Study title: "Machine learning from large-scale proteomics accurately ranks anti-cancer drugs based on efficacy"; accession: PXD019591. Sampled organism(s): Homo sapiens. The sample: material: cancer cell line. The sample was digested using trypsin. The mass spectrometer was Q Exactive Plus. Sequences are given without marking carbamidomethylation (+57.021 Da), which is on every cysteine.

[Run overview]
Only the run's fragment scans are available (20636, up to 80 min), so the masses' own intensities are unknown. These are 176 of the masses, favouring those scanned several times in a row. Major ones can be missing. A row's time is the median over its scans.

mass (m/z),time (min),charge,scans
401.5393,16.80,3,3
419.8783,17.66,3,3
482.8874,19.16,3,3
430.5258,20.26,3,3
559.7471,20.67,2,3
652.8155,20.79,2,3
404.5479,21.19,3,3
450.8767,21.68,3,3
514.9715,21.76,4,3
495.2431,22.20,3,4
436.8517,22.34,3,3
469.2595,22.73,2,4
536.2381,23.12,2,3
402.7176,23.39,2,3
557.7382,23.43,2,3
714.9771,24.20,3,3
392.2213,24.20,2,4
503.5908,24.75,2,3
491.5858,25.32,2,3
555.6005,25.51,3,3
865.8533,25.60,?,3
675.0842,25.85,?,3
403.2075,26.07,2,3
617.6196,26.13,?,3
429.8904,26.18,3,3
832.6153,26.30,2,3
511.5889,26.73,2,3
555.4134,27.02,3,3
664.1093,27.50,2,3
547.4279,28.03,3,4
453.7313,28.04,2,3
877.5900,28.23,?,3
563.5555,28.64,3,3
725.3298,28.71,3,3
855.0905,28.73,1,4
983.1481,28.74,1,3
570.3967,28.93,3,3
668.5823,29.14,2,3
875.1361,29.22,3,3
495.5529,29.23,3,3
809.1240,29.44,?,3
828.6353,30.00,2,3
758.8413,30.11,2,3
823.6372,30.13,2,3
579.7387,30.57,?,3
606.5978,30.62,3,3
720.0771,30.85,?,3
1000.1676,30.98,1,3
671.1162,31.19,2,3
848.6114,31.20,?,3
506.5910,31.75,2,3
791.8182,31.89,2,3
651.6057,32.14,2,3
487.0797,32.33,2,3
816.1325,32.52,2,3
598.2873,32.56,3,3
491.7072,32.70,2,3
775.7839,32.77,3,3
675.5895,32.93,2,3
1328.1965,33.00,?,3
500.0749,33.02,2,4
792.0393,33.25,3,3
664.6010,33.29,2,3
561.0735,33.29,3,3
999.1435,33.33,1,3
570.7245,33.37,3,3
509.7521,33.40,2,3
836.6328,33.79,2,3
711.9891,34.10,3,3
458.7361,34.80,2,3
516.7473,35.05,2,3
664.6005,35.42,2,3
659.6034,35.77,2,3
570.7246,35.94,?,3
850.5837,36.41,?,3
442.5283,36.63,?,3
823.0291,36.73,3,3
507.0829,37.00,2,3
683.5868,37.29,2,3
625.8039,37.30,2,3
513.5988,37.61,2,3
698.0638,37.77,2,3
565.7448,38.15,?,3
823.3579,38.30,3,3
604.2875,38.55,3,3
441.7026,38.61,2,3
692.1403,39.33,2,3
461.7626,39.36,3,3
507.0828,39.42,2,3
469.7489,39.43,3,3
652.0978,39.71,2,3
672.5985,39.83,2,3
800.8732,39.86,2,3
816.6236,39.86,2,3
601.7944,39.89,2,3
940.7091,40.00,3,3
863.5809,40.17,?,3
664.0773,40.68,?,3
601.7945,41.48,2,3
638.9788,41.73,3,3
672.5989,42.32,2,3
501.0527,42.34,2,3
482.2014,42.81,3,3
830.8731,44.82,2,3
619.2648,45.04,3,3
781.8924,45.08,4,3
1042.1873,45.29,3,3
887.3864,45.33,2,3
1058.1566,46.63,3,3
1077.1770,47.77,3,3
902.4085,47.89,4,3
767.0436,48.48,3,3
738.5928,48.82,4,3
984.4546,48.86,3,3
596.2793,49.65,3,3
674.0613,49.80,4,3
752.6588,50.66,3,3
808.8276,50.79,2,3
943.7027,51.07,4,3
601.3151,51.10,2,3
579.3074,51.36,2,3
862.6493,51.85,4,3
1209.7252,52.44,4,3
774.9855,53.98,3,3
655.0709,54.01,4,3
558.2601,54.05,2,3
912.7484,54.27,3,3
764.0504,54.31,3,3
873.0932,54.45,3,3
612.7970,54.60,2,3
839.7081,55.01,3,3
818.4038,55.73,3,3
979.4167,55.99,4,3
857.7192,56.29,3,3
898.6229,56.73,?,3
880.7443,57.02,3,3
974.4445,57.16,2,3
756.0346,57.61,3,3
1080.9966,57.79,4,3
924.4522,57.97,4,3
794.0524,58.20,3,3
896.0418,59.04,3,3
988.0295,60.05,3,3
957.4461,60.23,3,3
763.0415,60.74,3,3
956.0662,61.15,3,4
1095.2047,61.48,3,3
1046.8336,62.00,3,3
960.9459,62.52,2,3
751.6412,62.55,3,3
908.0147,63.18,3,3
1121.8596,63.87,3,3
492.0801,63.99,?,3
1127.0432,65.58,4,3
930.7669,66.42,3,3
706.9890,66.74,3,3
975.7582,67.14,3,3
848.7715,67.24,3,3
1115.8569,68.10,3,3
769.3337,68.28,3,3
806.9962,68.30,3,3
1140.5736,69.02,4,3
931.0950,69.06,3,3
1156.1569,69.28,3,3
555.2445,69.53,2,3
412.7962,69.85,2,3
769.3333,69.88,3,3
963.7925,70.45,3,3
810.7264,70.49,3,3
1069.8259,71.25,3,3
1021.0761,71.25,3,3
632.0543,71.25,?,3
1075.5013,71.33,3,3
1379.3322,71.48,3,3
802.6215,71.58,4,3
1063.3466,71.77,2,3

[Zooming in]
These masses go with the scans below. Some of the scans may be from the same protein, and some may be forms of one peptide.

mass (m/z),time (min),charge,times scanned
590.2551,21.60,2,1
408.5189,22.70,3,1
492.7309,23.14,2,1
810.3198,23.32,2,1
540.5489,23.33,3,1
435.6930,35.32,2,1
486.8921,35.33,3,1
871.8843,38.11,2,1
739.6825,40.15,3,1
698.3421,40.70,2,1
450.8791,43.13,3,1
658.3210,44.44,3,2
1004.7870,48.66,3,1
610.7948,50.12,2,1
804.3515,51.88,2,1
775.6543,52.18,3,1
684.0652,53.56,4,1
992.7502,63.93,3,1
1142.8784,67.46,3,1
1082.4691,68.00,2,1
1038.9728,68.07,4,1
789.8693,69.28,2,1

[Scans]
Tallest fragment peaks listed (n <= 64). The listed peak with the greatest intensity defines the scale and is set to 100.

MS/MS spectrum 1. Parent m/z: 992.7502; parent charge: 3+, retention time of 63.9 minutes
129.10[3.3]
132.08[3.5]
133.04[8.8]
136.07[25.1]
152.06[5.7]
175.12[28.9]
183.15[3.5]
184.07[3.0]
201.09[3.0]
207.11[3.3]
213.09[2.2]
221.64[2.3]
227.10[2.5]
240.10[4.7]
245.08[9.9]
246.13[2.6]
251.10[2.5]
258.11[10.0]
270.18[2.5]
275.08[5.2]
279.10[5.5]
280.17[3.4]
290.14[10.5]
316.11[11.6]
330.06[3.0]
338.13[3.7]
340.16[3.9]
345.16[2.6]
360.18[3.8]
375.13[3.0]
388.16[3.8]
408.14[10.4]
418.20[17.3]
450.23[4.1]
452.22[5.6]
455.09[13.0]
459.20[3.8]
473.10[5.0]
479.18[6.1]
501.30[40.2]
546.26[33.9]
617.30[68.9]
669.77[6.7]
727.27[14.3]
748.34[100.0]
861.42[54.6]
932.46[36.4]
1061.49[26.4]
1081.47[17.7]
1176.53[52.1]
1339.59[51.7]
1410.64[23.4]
Likeliest peptide: QEPLGS(ph)DSEGVNCLAYDEAIMAQQDR
Match confidence: tentative, 50%
Alternatives: QEPLGSDS(ph)EGVNCLAYDEAIMAQQDR [tentative, 45%]
Source protein: Ubiquitin thioesterase OTUB1 (OTUB1, Q96FW1)
Peak labels for the first candidate: 133.04 = immonium C(cam), 175.12 = y1, 201.09 = internal EA, 227.10 = internal EP, 240.10 = b2-H2O, 245.08 = internal DE, 251.10 = internal YD-CO, 258.11 = b2, 275.08 = internal NC, 279.10 = internal YD, 290.14 = y2, 316.11 = internal DEA, 338.13 = b3-NH3, 345.16 = internal CLA, 388.16 = internal NCL, 408.14 = internal YDE, 418.20 = y3, 450.23 = b4-H2O, 459.20 = internal NCLA, 479.18 = internal AYDE, 546.26 = y4, 617.30 = y5, 748.34 = y6, 861.42 = y7, 932.46 = y8, 1081.47 = b11-H3PO4, 1176.53 = y10, 1339.59 = y11

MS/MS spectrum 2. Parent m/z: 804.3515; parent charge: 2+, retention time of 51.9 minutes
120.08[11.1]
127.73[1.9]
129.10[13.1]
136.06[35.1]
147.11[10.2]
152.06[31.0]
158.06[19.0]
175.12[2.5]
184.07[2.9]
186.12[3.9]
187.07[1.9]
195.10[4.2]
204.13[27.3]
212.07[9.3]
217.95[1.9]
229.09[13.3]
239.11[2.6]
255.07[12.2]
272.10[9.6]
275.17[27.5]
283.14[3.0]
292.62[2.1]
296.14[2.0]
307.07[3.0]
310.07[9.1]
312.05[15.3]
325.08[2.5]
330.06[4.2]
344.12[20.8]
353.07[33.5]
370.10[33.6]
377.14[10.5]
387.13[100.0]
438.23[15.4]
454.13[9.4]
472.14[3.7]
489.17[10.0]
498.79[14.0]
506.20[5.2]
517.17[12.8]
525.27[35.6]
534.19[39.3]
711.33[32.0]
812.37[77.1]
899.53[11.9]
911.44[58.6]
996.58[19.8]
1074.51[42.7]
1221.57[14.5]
Likeliest peptide: (carb)-NNDFYVTGESYAGK
Match confidence: leaning, 80%
Source protein: Probable serine carboxypeptidase CPVL (CPVL, Q9H3G5), if the peptide is right
Peak labels: 120.08 = immonium F, 129.10 = y1-H2O, 147.11 = y1, 158.06 = b1, 186.12 = y2-H2O, 187.07 = internal GE, 204.13 = y2, 255.07 = b2-NH3, 272.10 = b2, 275.17 = y3, 370.10 = b3-NH3, 377.14 = internal NDF, 387.13 = b3, 438.23 = y4, 506.20 = a4, 517.17 = b4-NH3, 525.27 = y5, 534.19 = b4, 711.33 = y7, 812.37 = y8, 911.44 = y9, 1074.51 = y10, 1221.57 = y11

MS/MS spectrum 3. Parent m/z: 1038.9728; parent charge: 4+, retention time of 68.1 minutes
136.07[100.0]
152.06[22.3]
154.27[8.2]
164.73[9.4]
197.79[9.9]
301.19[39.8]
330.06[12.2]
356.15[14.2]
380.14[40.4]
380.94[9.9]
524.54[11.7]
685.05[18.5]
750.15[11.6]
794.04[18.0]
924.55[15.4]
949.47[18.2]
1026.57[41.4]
Likeliest peptide: TDYYPEEMS(ph)PPLMNSVS(ph)PPQALLQENHPSVIVQPGK
Match confidence: doubtful, 35%
Alternatives: TDYYPEEMS(ph)PPLMNS(ph)VSPPQALLQENHPSVIVQPGK [doubtful, 10%]; TDYYPEEMSPPLMNS(ph)VS(ph)PPQALLQENHPSVIVQPGK [doubtful, 5%]
Source protein: Krueppel-like factor 3 (KLF3, P57682), if the peptide is right
Peak labels for the first candidate: 301.19 = y3, 356.15 = internal PEE, 380.14 = b3, 924.55 = y9, 1026.57 = y19++

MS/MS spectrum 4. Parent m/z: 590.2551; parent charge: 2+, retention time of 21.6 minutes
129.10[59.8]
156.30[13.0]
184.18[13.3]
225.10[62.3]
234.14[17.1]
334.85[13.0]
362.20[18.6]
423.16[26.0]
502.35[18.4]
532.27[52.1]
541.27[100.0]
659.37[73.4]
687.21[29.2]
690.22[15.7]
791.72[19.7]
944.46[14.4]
Likeliest peptide: HSES(ph)PSLQSK
Match confidence: confident, 98%
Source protein: Serine/arginine repetitive matrix protein 2 (SRRM2, Q9UQ35)
Peak labels: 129.10 = y1-H2O, 225.10 = b2, 234.14 = y2, 362.20 = y3, 423.16 = b4-H3PO4, 541.27 = prec-H3PO4++, 659.37 = y6, 687.21 = b6-H2O, 944.46 = y9-H3PO4

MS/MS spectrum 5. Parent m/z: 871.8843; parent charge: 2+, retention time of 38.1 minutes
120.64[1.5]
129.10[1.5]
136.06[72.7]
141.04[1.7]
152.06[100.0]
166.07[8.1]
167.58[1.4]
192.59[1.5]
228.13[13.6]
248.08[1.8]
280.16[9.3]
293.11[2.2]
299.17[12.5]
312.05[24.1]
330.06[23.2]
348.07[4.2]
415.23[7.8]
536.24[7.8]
Likeliest peptide: VQAYEEPSVASS(ph)PNGK
Match confidence: tentative, 40%
Alternatives: VQAYEEPSVAS(ph)SPNGK [doubtful, 10%]; VQAYEEPS(ph)VASSPNGK [doubtful, 5%]
Source protein: Ribonucleases P/MRP protein subunit POP1 (POP1, Q99575), if the peptide is right
Peak labels for the first candidate: 129.10 = y1-H2O, 228.13 = b2, 299.17 = b3, 415.23 = y4

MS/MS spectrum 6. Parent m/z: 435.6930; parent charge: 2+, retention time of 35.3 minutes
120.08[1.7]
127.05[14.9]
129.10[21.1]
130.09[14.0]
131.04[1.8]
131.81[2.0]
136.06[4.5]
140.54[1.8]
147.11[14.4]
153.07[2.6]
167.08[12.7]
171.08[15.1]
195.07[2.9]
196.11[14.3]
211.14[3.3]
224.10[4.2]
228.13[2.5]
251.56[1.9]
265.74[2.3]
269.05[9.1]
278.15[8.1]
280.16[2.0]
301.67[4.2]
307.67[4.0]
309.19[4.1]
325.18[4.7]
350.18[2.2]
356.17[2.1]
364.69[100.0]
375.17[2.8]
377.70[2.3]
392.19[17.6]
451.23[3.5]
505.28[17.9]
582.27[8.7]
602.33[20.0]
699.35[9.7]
Likeliest peptide: TS(ph)PLNMK
Match confidence: fairly confident, 85%
Alternatives: T(ph)SPLNMK [doubtful, 15%]
Source protein: SWI/SNF-related matrix-associated actin-dependent regulator of chromatin subfamily A member 1 (SMARCA1, P28370)
Peak labels for the first candidate: 129.10 = y1-H2O, 130.09 = y1-NH3, 147.11 = y1, 171.08 = b2-H3PO4, 269.05 = b2, 278.15 = y2, 301.67 = y5++, 325.18 = internal PLN, 375.17 = y3-NH3, 392.19 = y3, 505.28 = y4, 602.33 = y5

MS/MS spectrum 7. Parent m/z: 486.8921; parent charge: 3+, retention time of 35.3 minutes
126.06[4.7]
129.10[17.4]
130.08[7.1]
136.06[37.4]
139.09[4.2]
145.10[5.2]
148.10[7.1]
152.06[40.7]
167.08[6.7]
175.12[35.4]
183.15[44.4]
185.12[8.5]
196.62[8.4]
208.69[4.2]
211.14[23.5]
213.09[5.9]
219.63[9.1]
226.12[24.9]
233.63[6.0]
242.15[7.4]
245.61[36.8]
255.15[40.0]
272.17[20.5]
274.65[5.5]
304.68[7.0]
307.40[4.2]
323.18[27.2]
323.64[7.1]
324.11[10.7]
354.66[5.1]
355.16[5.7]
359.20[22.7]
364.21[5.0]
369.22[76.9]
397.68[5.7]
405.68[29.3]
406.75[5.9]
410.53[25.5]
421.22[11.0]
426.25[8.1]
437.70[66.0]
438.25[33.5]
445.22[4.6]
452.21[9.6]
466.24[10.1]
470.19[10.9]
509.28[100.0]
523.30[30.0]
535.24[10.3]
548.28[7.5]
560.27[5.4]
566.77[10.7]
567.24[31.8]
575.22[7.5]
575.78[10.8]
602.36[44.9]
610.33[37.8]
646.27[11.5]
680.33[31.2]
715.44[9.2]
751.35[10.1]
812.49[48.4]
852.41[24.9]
Likeliest peptide: LPPQEDATAS(ph)PPR
Match confidence: confident, 99%
Source protein: Serine/arginine repetitive matrix protein 2 (SRRM2, Q9UQ35)
Peak labels: 175.12 = y1, 183.15 = a2, 185.12 = y3++, 211.14 = b2, 219.63 = y4-H3PO4++, 226.12 = internal PQ, 255.15 = y2-NH3, 272.17 = y2, 354.66 = y6++, 355.16 = internal PQE, 369.22 = y3, 438.25 = y4-H3PO4, 452.21 = internal PPQE, 470.19 = internal PQED, 509.28 = y5-H3PO4, 567.24 = internal PPQED, 575.78 = y11-H3PO4++, 610.33 = y6-H3PO4, 680.33 = b6, 751.35 = b7, 852.41 = b8

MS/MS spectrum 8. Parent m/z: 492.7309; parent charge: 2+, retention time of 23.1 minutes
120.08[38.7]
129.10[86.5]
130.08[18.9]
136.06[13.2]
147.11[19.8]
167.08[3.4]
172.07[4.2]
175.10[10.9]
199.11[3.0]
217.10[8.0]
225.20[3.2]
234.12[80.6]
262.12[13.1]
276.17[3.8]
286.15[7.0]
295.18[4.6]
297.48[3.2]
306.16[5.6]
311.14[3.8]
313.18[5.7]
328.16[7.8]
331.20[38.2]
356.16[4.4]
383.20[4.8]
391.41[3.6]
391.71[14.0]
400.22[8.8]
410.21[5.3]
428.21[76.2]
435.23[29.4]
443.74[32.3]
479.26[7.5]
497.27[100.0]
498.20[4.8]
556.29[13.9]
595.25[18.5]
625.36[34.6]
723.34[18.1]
Likeliest peptide: NFKPS(ph)PSK
Match confidence: confident, 99%
Source protein: Fanconi anemia group J protein (BRIP1, Q9BX63)
Peak labels: 120.08 = immonium F, 129.10 = y1-H2O, 147.11 = y1, 234.12 = a2, 262.12 = b2, 276.17 = internal FK, 313.18 = y3-H2O, 331.20 = y3, 400.22 = y4-H3PO4, 443.74 = prec-H3PO4++, 497.27 = y5-H3PO4, 498.20 = y4, 556.29 = b5-H3PO4, 595.25 = y5, 625.36 = y6-H3PO4, 723.34 = y6

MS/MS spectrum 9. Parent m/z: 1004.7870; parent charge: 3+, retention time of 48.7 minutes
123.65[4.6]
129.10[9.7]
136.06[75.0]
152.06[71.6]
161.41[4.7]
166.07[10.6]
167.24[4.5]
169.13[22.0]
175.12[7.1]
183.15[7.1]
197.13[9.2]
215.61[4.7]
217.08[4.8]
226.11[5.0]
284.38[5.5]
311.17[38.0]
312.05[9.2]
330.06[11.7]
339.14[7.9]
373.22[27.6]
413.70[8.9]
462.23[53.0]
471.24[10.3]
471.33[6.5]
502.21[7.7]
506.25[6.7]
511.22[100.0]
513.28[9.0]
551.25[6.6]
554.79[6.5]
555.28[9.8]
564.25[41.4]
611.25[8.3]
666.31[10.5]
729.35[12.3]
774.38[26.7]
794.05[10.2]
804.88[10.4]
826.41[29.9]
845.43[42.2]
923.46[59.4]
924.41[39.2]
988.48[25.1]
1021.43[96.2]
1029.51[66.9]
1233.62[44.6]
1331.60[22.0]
Likeliest peptide: HGGSPQPLATT(ph)PLSQEPVNPPSEAS(ph)PTR
Match confidence: tentative, 55%
Alternatives: HGGSPQPLAT(ph)TPLSQEPVNPPSEAS(ph)PTR [doubtful, 20%]; HGGSPQPLATTPLS(ph)QEPVNPPSEAS(ph)PTR [doubtful, 10%]
Source protein: Serine/arginine repetitive matrix protein 2 (SRRM2, Q9UQ35)
Peak labels for the first candidate: 169.13 = internal PV-CO, 175.12 = y1, 197.13 = internal PV, 217.08 = internal SE, 311.17 = internal PVN, 339.14 = b4, 373.22 = y3, 413.70 = y8-H3PO4++, 462.23 = y9-H3PO4++, 502.21 = y9-H2O++, 511.22 = y9++, 513.28 = y5-H3PO4, 555.28 = internal PLSQE, 564.25 = b6, 611.25 = y5, 666.31 = y12++, 729.35 = y7-H3PO4, 774.38 = b8, 826.41 = y8-H3PO4, 845.43 = b9, 923.46 = y9-H3PO4, 1021.43 = y9, 1029.51 = b11-H3PO4, 1233.62 = y12-H3PO4, 1331.60 = y12

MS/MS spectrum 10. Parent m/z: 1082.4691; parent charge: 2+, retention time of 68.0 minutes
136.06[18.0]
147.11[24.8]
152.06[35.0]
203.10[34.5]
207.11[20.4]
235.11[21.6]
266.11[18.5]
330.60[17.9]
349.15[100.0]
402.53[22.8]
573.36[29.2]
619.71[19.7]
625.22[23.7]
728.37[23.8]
Likeliest peptide: SFNMMS(ph)PTGDNSELLAEIK
Match confidence: leaning, 70%
Alternatives: SFNMMSPTGDNS(ph)ELLAEIK [doubtful, 15%]
Source protein: Espin (ESPN, B1AK53)
Peak labels for the first candidate: 147.11 = y1, 207.11 = a2, 235.11 = b2, 349.15 = b3, 573.36 = y5, 728.37 = y14-H3PO4++

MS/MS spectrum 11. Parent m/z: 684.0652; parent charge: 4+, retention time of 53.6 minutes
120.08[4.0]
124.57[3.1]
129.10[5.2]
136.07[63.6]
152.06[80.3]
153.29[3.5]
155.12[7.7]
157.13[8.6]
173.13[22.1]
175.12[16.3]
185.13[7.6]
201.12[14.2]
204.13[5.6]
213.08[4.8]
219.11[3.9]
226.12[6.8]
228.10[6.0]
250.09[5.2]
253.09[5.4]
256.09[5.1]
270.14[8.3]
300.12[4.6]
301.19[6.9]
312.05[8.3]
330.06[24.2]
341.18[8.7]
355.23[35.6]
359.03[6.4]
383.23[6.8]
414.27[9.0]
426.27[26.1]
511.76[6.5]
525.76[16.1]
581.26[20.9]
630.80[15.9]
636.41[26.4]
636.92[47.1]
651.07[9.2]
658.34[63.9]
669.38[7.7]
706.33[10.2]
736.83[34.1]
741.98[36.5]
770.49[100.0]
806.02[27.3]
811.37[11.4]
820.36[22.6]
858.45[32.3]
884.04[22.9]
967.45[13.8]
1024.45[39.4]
Likeliest peptide: SLS(ph)LSLADSGHLPDVHGFNSYGSHR
Match confidence: tentative, 55%
Alternatives: SLSLS(ph)LADSGHLPDVHGFNSYGSHR [doubtful, 25%]; SLSLSLADS(ph)GHLPDVHGFNSYGSHR [doubtful, 15%]
Source protein: Plakophilin-3 (PKP3, Q9Y446)
Peak labels for the first candidate: 120.08 = immonium F, 173.13 = a2, 175.12 = y1, 201.12 = b2, 270.14 = b3-H3PO4, 383.23 = b4-H3PO4, 525.76 = b11-H3PO4++, 581.26 = y10++, 630.80 = y11++, 706.33 = y6, 736.83 = y13++, 820.36 = y7, 1024.45 = y9

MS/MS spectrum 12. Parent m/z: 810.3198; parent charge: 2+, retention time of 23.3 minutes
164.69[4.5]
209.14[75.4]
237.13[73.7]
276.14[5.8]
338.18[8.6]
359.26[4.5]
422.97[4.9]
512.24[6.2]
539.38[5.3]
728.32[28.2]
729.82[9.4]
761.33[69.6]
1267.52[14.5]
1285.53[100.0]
Likeliest peptide: HVTS(ph)NASDSESSYR
Match confidence: tentative, 40%
Alternatives: HVTSNAS(ph)DSESSYR [doubtful, 35%]; HVT(ph)SNASDSESSYR [doubtful, 15%]
Source protein: Disks large homolog 1 (DLG1, Q12959)
Peak labels for the first candidate: 209.14 = a2, 237.13 = b2, 338.18 = b3, 512.24 = y4, 728.32 = y6, 761.33 = prec-H3PO4++, 1285.53 = y12-H3PO4

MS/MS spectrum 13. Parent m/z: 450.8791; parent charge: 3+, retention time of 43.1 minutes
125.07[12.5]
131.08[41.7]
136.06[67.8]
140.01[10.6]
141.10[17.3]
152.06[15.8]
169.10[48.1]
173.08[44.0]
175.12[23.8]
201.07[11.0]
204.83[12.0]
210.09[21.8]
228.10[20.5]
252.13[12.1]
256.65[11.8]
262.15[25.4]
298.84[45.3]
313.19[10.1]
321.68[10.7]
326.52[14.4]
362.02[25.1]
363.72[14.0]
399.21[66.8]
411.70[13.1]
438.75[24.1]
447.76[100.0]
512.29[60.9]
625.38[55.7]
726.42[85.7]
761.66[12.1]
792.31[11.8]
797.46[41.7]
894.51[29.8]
Likeliest peptide: AS(ph)SMPATLLHSR
Match confidence: tentative, 55%
Alternatives: ASS(ph)MPATLLHSR [tentative, 40%]
Source protein: KN motif and ankyrin repeat domain-containing protein 4 (KANK4, Q5T7N3)
Peak labels for the first candidate: 141.10 = internal PA-CO, 169.10 = internal PA, 175.12 = y1, 228.10 = b3-H3PO4, 256.65 = y4++, 262.15 = y2, 313.19 = y5++, 363.72 = y6++, 399.21 = y3, 438.75 = y8-H2O++, 447.76 = y8++, 512.29 = y4, 625.38 = y5, 726.42 = y6, 797.46 = y7, 894.51 = y8

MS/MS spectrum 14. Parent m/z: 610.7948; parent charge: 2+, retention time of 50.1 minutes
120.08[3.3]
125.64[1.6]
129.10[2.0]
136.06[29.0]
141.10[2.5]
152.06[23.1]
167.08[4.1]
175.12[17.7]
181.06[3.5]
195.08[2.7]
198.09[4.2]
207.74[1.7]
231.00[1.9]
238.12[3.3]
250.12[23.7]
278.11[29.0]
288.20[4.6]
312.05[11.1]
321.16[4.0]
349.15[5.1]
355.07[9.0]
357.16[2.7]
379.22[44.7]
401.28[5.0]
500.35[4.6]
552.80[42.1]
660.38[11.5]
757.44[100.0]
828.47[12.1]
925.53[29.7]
Likeliest peptide: QS(ph)PAPCVLLR
Match confidence: confident, 99%
Source protein: FH1/FH2 domain-containing protein 1 (FHOD1, Q9Y613)
Peak labels: 175.12 = y1, 198.09 = b2-H3PO4, 288.20 = y2, 357.16 = internal PCV, 379.22 = y6++, 401.28 = y3, 500.35 = y4, 660.38 = y5, 757.44 = y6, 828.47 = y7, 925.53 = y8

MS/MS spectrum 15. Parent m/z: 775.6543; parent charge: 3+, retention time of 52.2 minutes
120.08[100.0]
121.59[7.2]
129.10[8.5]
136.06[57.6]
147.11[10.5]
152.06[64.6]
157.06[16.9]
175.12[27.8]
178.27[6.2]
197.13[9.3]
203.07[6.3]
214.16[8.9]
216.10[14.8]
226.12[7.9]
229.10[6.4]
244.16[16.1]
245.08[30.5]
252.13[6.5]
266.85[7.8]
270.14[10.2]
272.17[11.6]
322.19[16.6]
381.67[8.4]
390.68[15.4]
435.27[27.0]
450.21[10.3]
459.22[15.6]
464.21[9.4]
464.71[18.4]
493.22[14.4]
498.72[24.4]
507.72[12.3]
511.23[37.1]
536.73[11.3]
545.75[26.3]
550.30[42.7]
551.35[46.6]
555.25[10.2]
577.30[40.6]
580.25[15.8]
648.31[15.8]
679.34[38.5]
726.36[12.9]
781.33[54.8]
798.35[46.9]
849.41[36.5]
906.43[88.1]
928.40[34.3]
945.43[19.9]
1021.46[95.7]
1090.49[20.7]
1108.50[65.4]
Likeliest peptide: QLMHSSNFS(ph)SSN(deam)GSTEDLFR
Match confidence: leaning, 65%
Alternatives: QLMHSSNFSSSNGS(ph)TEDLFR picked at isotope +1 [doubtful, 15%]; QLMHSSNFSSSNGST(ph)EDLFR picked at isotope +1 [doubtful, 5%]
Source protein: Rab11 family-interacting protein 4 (RAB11FIP4, Q86YS3)
Peak labels for the first candidate: 120.08 = immonium F, 175.12 = y1, 203.07 = internal SN(deam), 214.16 = a2, 245.08 = internal ED, 322.19 = y2, 390.68 = b7-H2O++, 435.27 = y3, 464.21 = b8-H2O++, 464.71 = b8-NH3++, 493.22 = b4-NH3, 507.72 = b9-H3PO4++, 511.23 = y9-H2O++, 550.30 = y4, 580.25 = b5-NH3, 679.34 = y5, 781.33 = b7-NH3, 798.35 = b7, 849.41 = y7-H2O, 906.43 = y8-H2O, 928.40 = b8-NH3, 945.43 = b8, 1021.46 = y9-H2O, 1108.50 = y10-H2O

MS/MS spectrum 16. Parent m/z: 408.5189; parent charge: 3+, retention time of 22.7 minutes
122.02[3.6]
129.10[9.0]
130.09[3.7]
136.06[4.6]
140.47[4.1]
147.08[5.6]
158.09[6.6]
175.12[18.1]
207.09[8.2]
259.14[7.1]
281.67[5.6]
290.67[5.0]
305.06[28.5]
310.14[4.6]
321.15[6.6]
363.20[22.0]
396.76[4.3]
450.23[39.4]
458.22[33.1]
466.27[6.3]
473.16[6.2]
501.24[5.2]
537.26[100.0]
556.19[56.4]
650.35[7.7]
Likeliest peptide: HS(ph)PATISSSTR
Match confidence: confident, 99%
Source protein: T-box transcription factor TBX3 (TBX3, O15119)
Peak labels: 158.09 = y1-NH3, 175.12 = y1, 207.09 = b2-H3PO4, 259.14 = y2-NH3, 305.06 = b2, 363.20 = y3, 450.23 = y4, 473.16 = b4, 537.26 = y5, 556.19 = b5-H2O, 650.35 = y6

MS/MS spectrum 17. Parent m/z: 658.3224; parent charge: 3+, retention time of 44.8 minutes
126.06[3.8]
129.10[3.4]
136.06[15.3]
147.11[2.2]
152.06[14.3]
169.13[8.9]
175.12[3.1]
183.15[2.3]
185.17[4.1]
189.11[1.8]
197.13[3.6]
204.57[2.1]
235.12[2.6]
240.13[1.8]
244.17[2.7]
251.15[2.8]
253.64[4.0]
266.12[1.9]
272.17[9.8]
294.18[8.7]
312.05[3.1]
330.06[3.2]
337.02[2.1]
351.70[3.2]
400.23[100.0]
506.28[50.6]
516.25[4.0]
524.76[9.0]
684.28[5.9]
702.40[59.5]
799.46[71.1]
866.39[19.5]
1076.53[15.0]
Likeliest peptide: GNNFNHIS(ph)PIPPVPHPR
Match confidence: fairly confident, 90%
Source protein: Palmdelphin (PALMD, Q9NP74)
Peak labels: 169.13 = internal PV-CO, 175.12 = y1, 197.13 = internal PV, 235.12 = internal PH, 251.15 = internal HI, 253.64 = y4++, 272.17 = y2, 294.18 = internal PPV, 351.70 = y6++, 400.23 = y7++, 506.28 = y4, 684.28 = b6, 702.40 = y6, 799.46 = y7, 866.39 = b8-H3PO4, 1076.53 = b10-H3PO4

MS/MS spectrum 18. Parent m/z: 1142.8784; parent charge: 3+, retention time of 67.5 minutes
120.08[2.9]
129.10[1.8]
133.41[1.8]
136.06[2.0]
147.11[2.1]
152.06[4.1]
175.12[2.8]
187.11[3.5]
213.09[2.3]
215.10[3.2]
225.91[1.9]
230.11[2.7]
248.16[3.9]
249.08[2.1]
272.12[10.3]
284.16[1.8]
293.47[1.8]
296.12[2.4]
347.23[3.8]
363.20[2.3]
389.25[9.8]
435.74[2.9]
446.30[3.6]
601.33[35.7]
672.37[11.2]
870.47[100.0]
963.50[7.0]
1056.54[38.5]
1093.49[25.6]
Likeliest peptide: HNTPSLLEAALTQEAST(ph)PDSQVWPTAPDITR
Match confidence: doubtful, 25%
Alternatives: HNTPSLLEAALTQEASTPDS(ph)QVWPTAPDITR [doubtful, 15%]; HNTPSLLEAALTQEAS(ph)TPDSQVWPTAPDITR [doubtful, 10%]
Source protein: Enhancer of mRNA-decapping protein 4 (EDC4, Q6P2E9), if the peptide is right
Peak labels for the first candidate: 175.12 = y1, 213.09 = internal PD, 230.11 = internal TQ, 272.12 = internal EAA, 389.25 = y3, 435.74 = y8++, 601.33 = y5, 672.37 = y6, 870.47 = y8, 963.50 = b9, 1056.54 = y9

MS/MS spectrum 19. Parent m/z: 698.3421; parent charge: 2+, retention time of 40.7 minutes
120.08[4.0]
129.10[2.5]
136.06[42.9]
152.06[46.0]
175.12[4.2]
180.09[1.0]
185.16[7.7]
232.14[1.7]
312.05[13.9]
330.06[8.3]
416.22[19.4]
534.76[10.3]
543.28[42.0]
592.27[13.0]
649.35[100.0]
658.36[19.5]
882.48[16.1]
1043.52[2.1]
Likeliest peptide: VLPAFRES(ph)PSGR
Match confidence: fairly confident, 90%
Source protein: Signal-induced proliferation-associated 1-like protein 1 (SIPA1L1, O43166)
Peak labels: 120.08 = immonium F, 175.12 = y1, 185.16 = a2, 232.14 = y2, 416.22 = y4, 543.28 = y10-H3PO4++, 592.27 = y10++, 649.35 = prec-H3PO4++, 882.48 = b8-H3PO4

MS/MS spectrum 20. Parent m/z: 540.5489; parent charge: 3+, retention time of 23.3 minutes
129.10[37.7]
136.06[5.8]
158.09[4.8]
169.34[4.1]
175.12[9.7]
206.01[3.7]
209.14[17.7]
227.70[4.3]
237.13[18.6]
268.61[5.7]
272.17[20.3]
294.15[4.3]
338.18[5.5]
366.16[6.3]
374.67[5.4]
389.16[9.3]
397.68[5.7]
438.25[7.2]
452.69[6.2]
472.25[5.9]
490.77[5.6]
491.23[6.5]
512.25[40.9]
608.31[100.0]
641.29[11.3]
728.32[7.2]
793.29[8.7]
Likeliest peptide: HVTSNAS(ph)DSESSYR
Match confidence: tentative, 50%
Alternatives: HVTS(ph)NASDSESSYR [doubtful, 20%]; HVT(ph)SNASDSESSYR [doubtful, 15%]
Source protein: Disks large homolog 1 (DLG1, Q12959)
Peak labels for the first candidate: 158.09 = y1-NH3, 175.12 = y1, 209.14 = a2, 237.13 = b2, 338.18 = b3, 397.68 = b8-H3PO4++, 512.25 = y4, 641.29 = y5, 728.32 = y6

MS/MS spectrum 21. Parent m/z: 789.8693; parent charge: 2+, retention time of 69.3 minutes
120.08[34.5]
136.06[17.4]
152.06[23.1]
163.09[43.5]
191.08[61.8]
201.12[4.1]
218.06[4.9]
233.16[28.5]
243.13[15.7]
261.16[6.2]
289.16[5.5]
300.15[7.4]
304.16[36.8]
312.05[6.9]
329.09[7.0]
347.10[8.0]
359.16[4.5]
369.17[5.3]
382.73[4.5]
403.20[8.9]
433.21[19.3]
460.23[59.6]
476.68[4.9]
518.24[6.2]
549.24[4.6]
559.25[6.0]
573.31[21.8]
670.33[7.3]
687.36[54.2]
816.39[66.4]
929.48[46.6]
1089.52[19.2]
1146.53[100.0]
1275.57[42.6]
Likeliest peptide: (carb)-FIEGCLENLGNNR
Match confidence: fairly confident, 90%
Source protein: Ubiquitin carboxyl-terminal hydrolase 34 (USP34, Q70CQ2)
Peak labels: 120.08 = immonium F, 163.09 = a1, 191.08 = b1, 218.06 = internal GC, 243.13 = internal IE, 289.16 = y2, 300.15 = internal IEG, 304.16 = b2, 329.09 = internal EGC-H2O, 347.10 = internal EGC, 403.20 = y3, 433.21 = b3, 460.23 = y4, 573.31 = y5, 670.33 = y6-NH3, 687.36 = y6, 816.39 = y7, 929.48 = y8, 1089.52 = y9, 1146.53 = y10, 1275.57 = y11

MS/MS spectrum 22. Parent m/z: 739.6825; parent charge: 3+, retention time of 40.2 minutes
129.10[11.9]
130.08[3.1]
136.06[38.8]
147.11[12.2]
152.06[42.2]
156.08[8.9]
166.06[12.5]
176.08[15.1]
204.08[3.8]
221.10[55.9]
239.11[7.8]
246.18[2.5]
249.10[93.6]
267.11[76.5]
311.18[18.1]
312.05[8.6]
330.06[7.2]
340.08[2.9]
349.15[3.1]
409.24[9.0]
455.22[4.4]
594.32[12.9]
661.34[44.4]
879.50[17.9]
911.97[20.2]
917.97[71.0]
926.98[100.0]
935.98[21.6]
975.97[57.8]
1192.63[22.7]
Likeliest peptide: EHPGRPPSS(ph)PTDATIGQYVK
Match confidence: leaning, 70%
Alternatives: EHPGRPPS(ph)SPTDATIGQYVK [doubtful, 15%]
Source protein: KN motif and ankyrin repeat domain-containing protein 4 (KANK4, Q5T7N3)
Peak labels for the first candidate: 129.10 = y1-H2O, 130.08 = y1-NH3, 147.11 = y1, 239.11 = a2, 246.18 = y2, 249.10 = b2-H2O, 267.11 = b2, 311.18 = internal PGR, 349.15 = internal GQY, 409.24 = y3, 594.32 = y5, 879.50 = y8, 926.98 = y18-H3PO4++, 975.97 = y18++, 1192.63 = y11

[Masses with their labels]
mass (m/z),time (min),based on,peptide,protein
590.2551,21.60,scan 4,HSES(ph)PSLQSK,SRRM2
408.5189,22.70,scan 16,HS(ph)PATISSSTR,TBX3
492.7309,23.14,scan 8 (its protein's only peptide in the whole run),NFKPS(ph)PSK,BRIP1 (rests on one peptide)
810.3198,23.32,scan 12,HVTS(ph)NASDSESSYR (site uncertain),DLG1
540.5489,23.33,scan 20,HVTSNAS(ph)DSESSYR (site uncertain),DLG1
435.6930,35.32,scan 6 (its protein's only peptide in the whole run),TS(ph)PLNMK (site uncertain),SMARCA1 (rests on one peptide)
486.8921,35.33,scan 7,LPPQEDATAS(ph)PPR,SRRM2
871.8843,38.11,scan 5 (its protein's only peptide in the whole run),VQAYEEPSVASS(ph)PNGK (only a guess),"POP1, if the peptide is right (rests on one peptide)"
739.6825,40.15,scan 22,EHPGRPPSS(ph)PTDATIGQYVK (site uncertain),KANK4
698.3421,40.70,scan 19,VLPAFRES(ph)PSGR,SIPA1L1
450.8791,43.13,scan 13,AS(ph)SMPATLLHSR (site uncertain),KANK4
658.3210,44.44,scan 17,GNNFNHIS(ph)PIPPVPHPR,PALMD
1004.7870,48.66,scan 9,HGGSPQPLATT(ph)PLSQEPVNPPSEAS(ph)PTR (site uncertain),SRRM2
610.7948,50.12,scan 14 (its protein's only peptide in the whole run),QS(ph)PAPCVLLR,FHOD1 (rests on one peptide)
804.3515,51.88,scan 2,(carb)-NNDFYVTGESYAGK (uncertain),"CPVL, if the peptide is right"
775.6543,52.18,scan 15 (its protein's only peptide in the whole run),QLMHSSNFS(ph)SSN(deam)GSTEDLFR (modification uncertain),RAB11FIP4 (rests on one peptide)
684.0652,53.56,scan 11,SLS(ph)LSLADSGHLPDVHGFNSYGSHR (site uncertain),PKP3
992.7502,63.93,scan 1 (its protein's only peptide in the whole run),QEPLGS(ph)DSEGVNCLAYDEAIMAQQDR (site uncertain),OTUB1 (rests on one peptide)
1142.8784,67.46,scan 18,HNTPSLLEAALTQEAST(ph)PDSQVWPTAPDITR (only a guess),"EDC4, if the peptide is right"
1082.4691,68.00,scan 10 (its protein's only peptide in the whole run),SFNMMS(ph)PTGDNSELLAEIK (site uncertain),ESPN (rests on one peptide)
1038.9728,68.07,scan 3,TDYYPEEMS(ph)PPLMNSVS(ph)PPQALLQENHPSVIVQPGK (only a guess),"KLF3, if the peptide is right"
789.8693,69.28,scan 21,(carb)-FIEGCLENLGNNR,USP34

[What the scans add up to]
- Scans 4, 7 and 9: 3 peptides of Serine/arginine repetitive matrix protein 2 (SRRM2, Q9UQ35). These scans cover residues 374-401, 1080-1089 and 1170-1182 of its 2752 residues.
- Scans 13 and 22: 2 peptides of KN motif and ankyrin repeat domain-containing protein 4 (KANK4, Q5T7N3). These scans cover residues 162-173 and 546-565 of its 995 residues.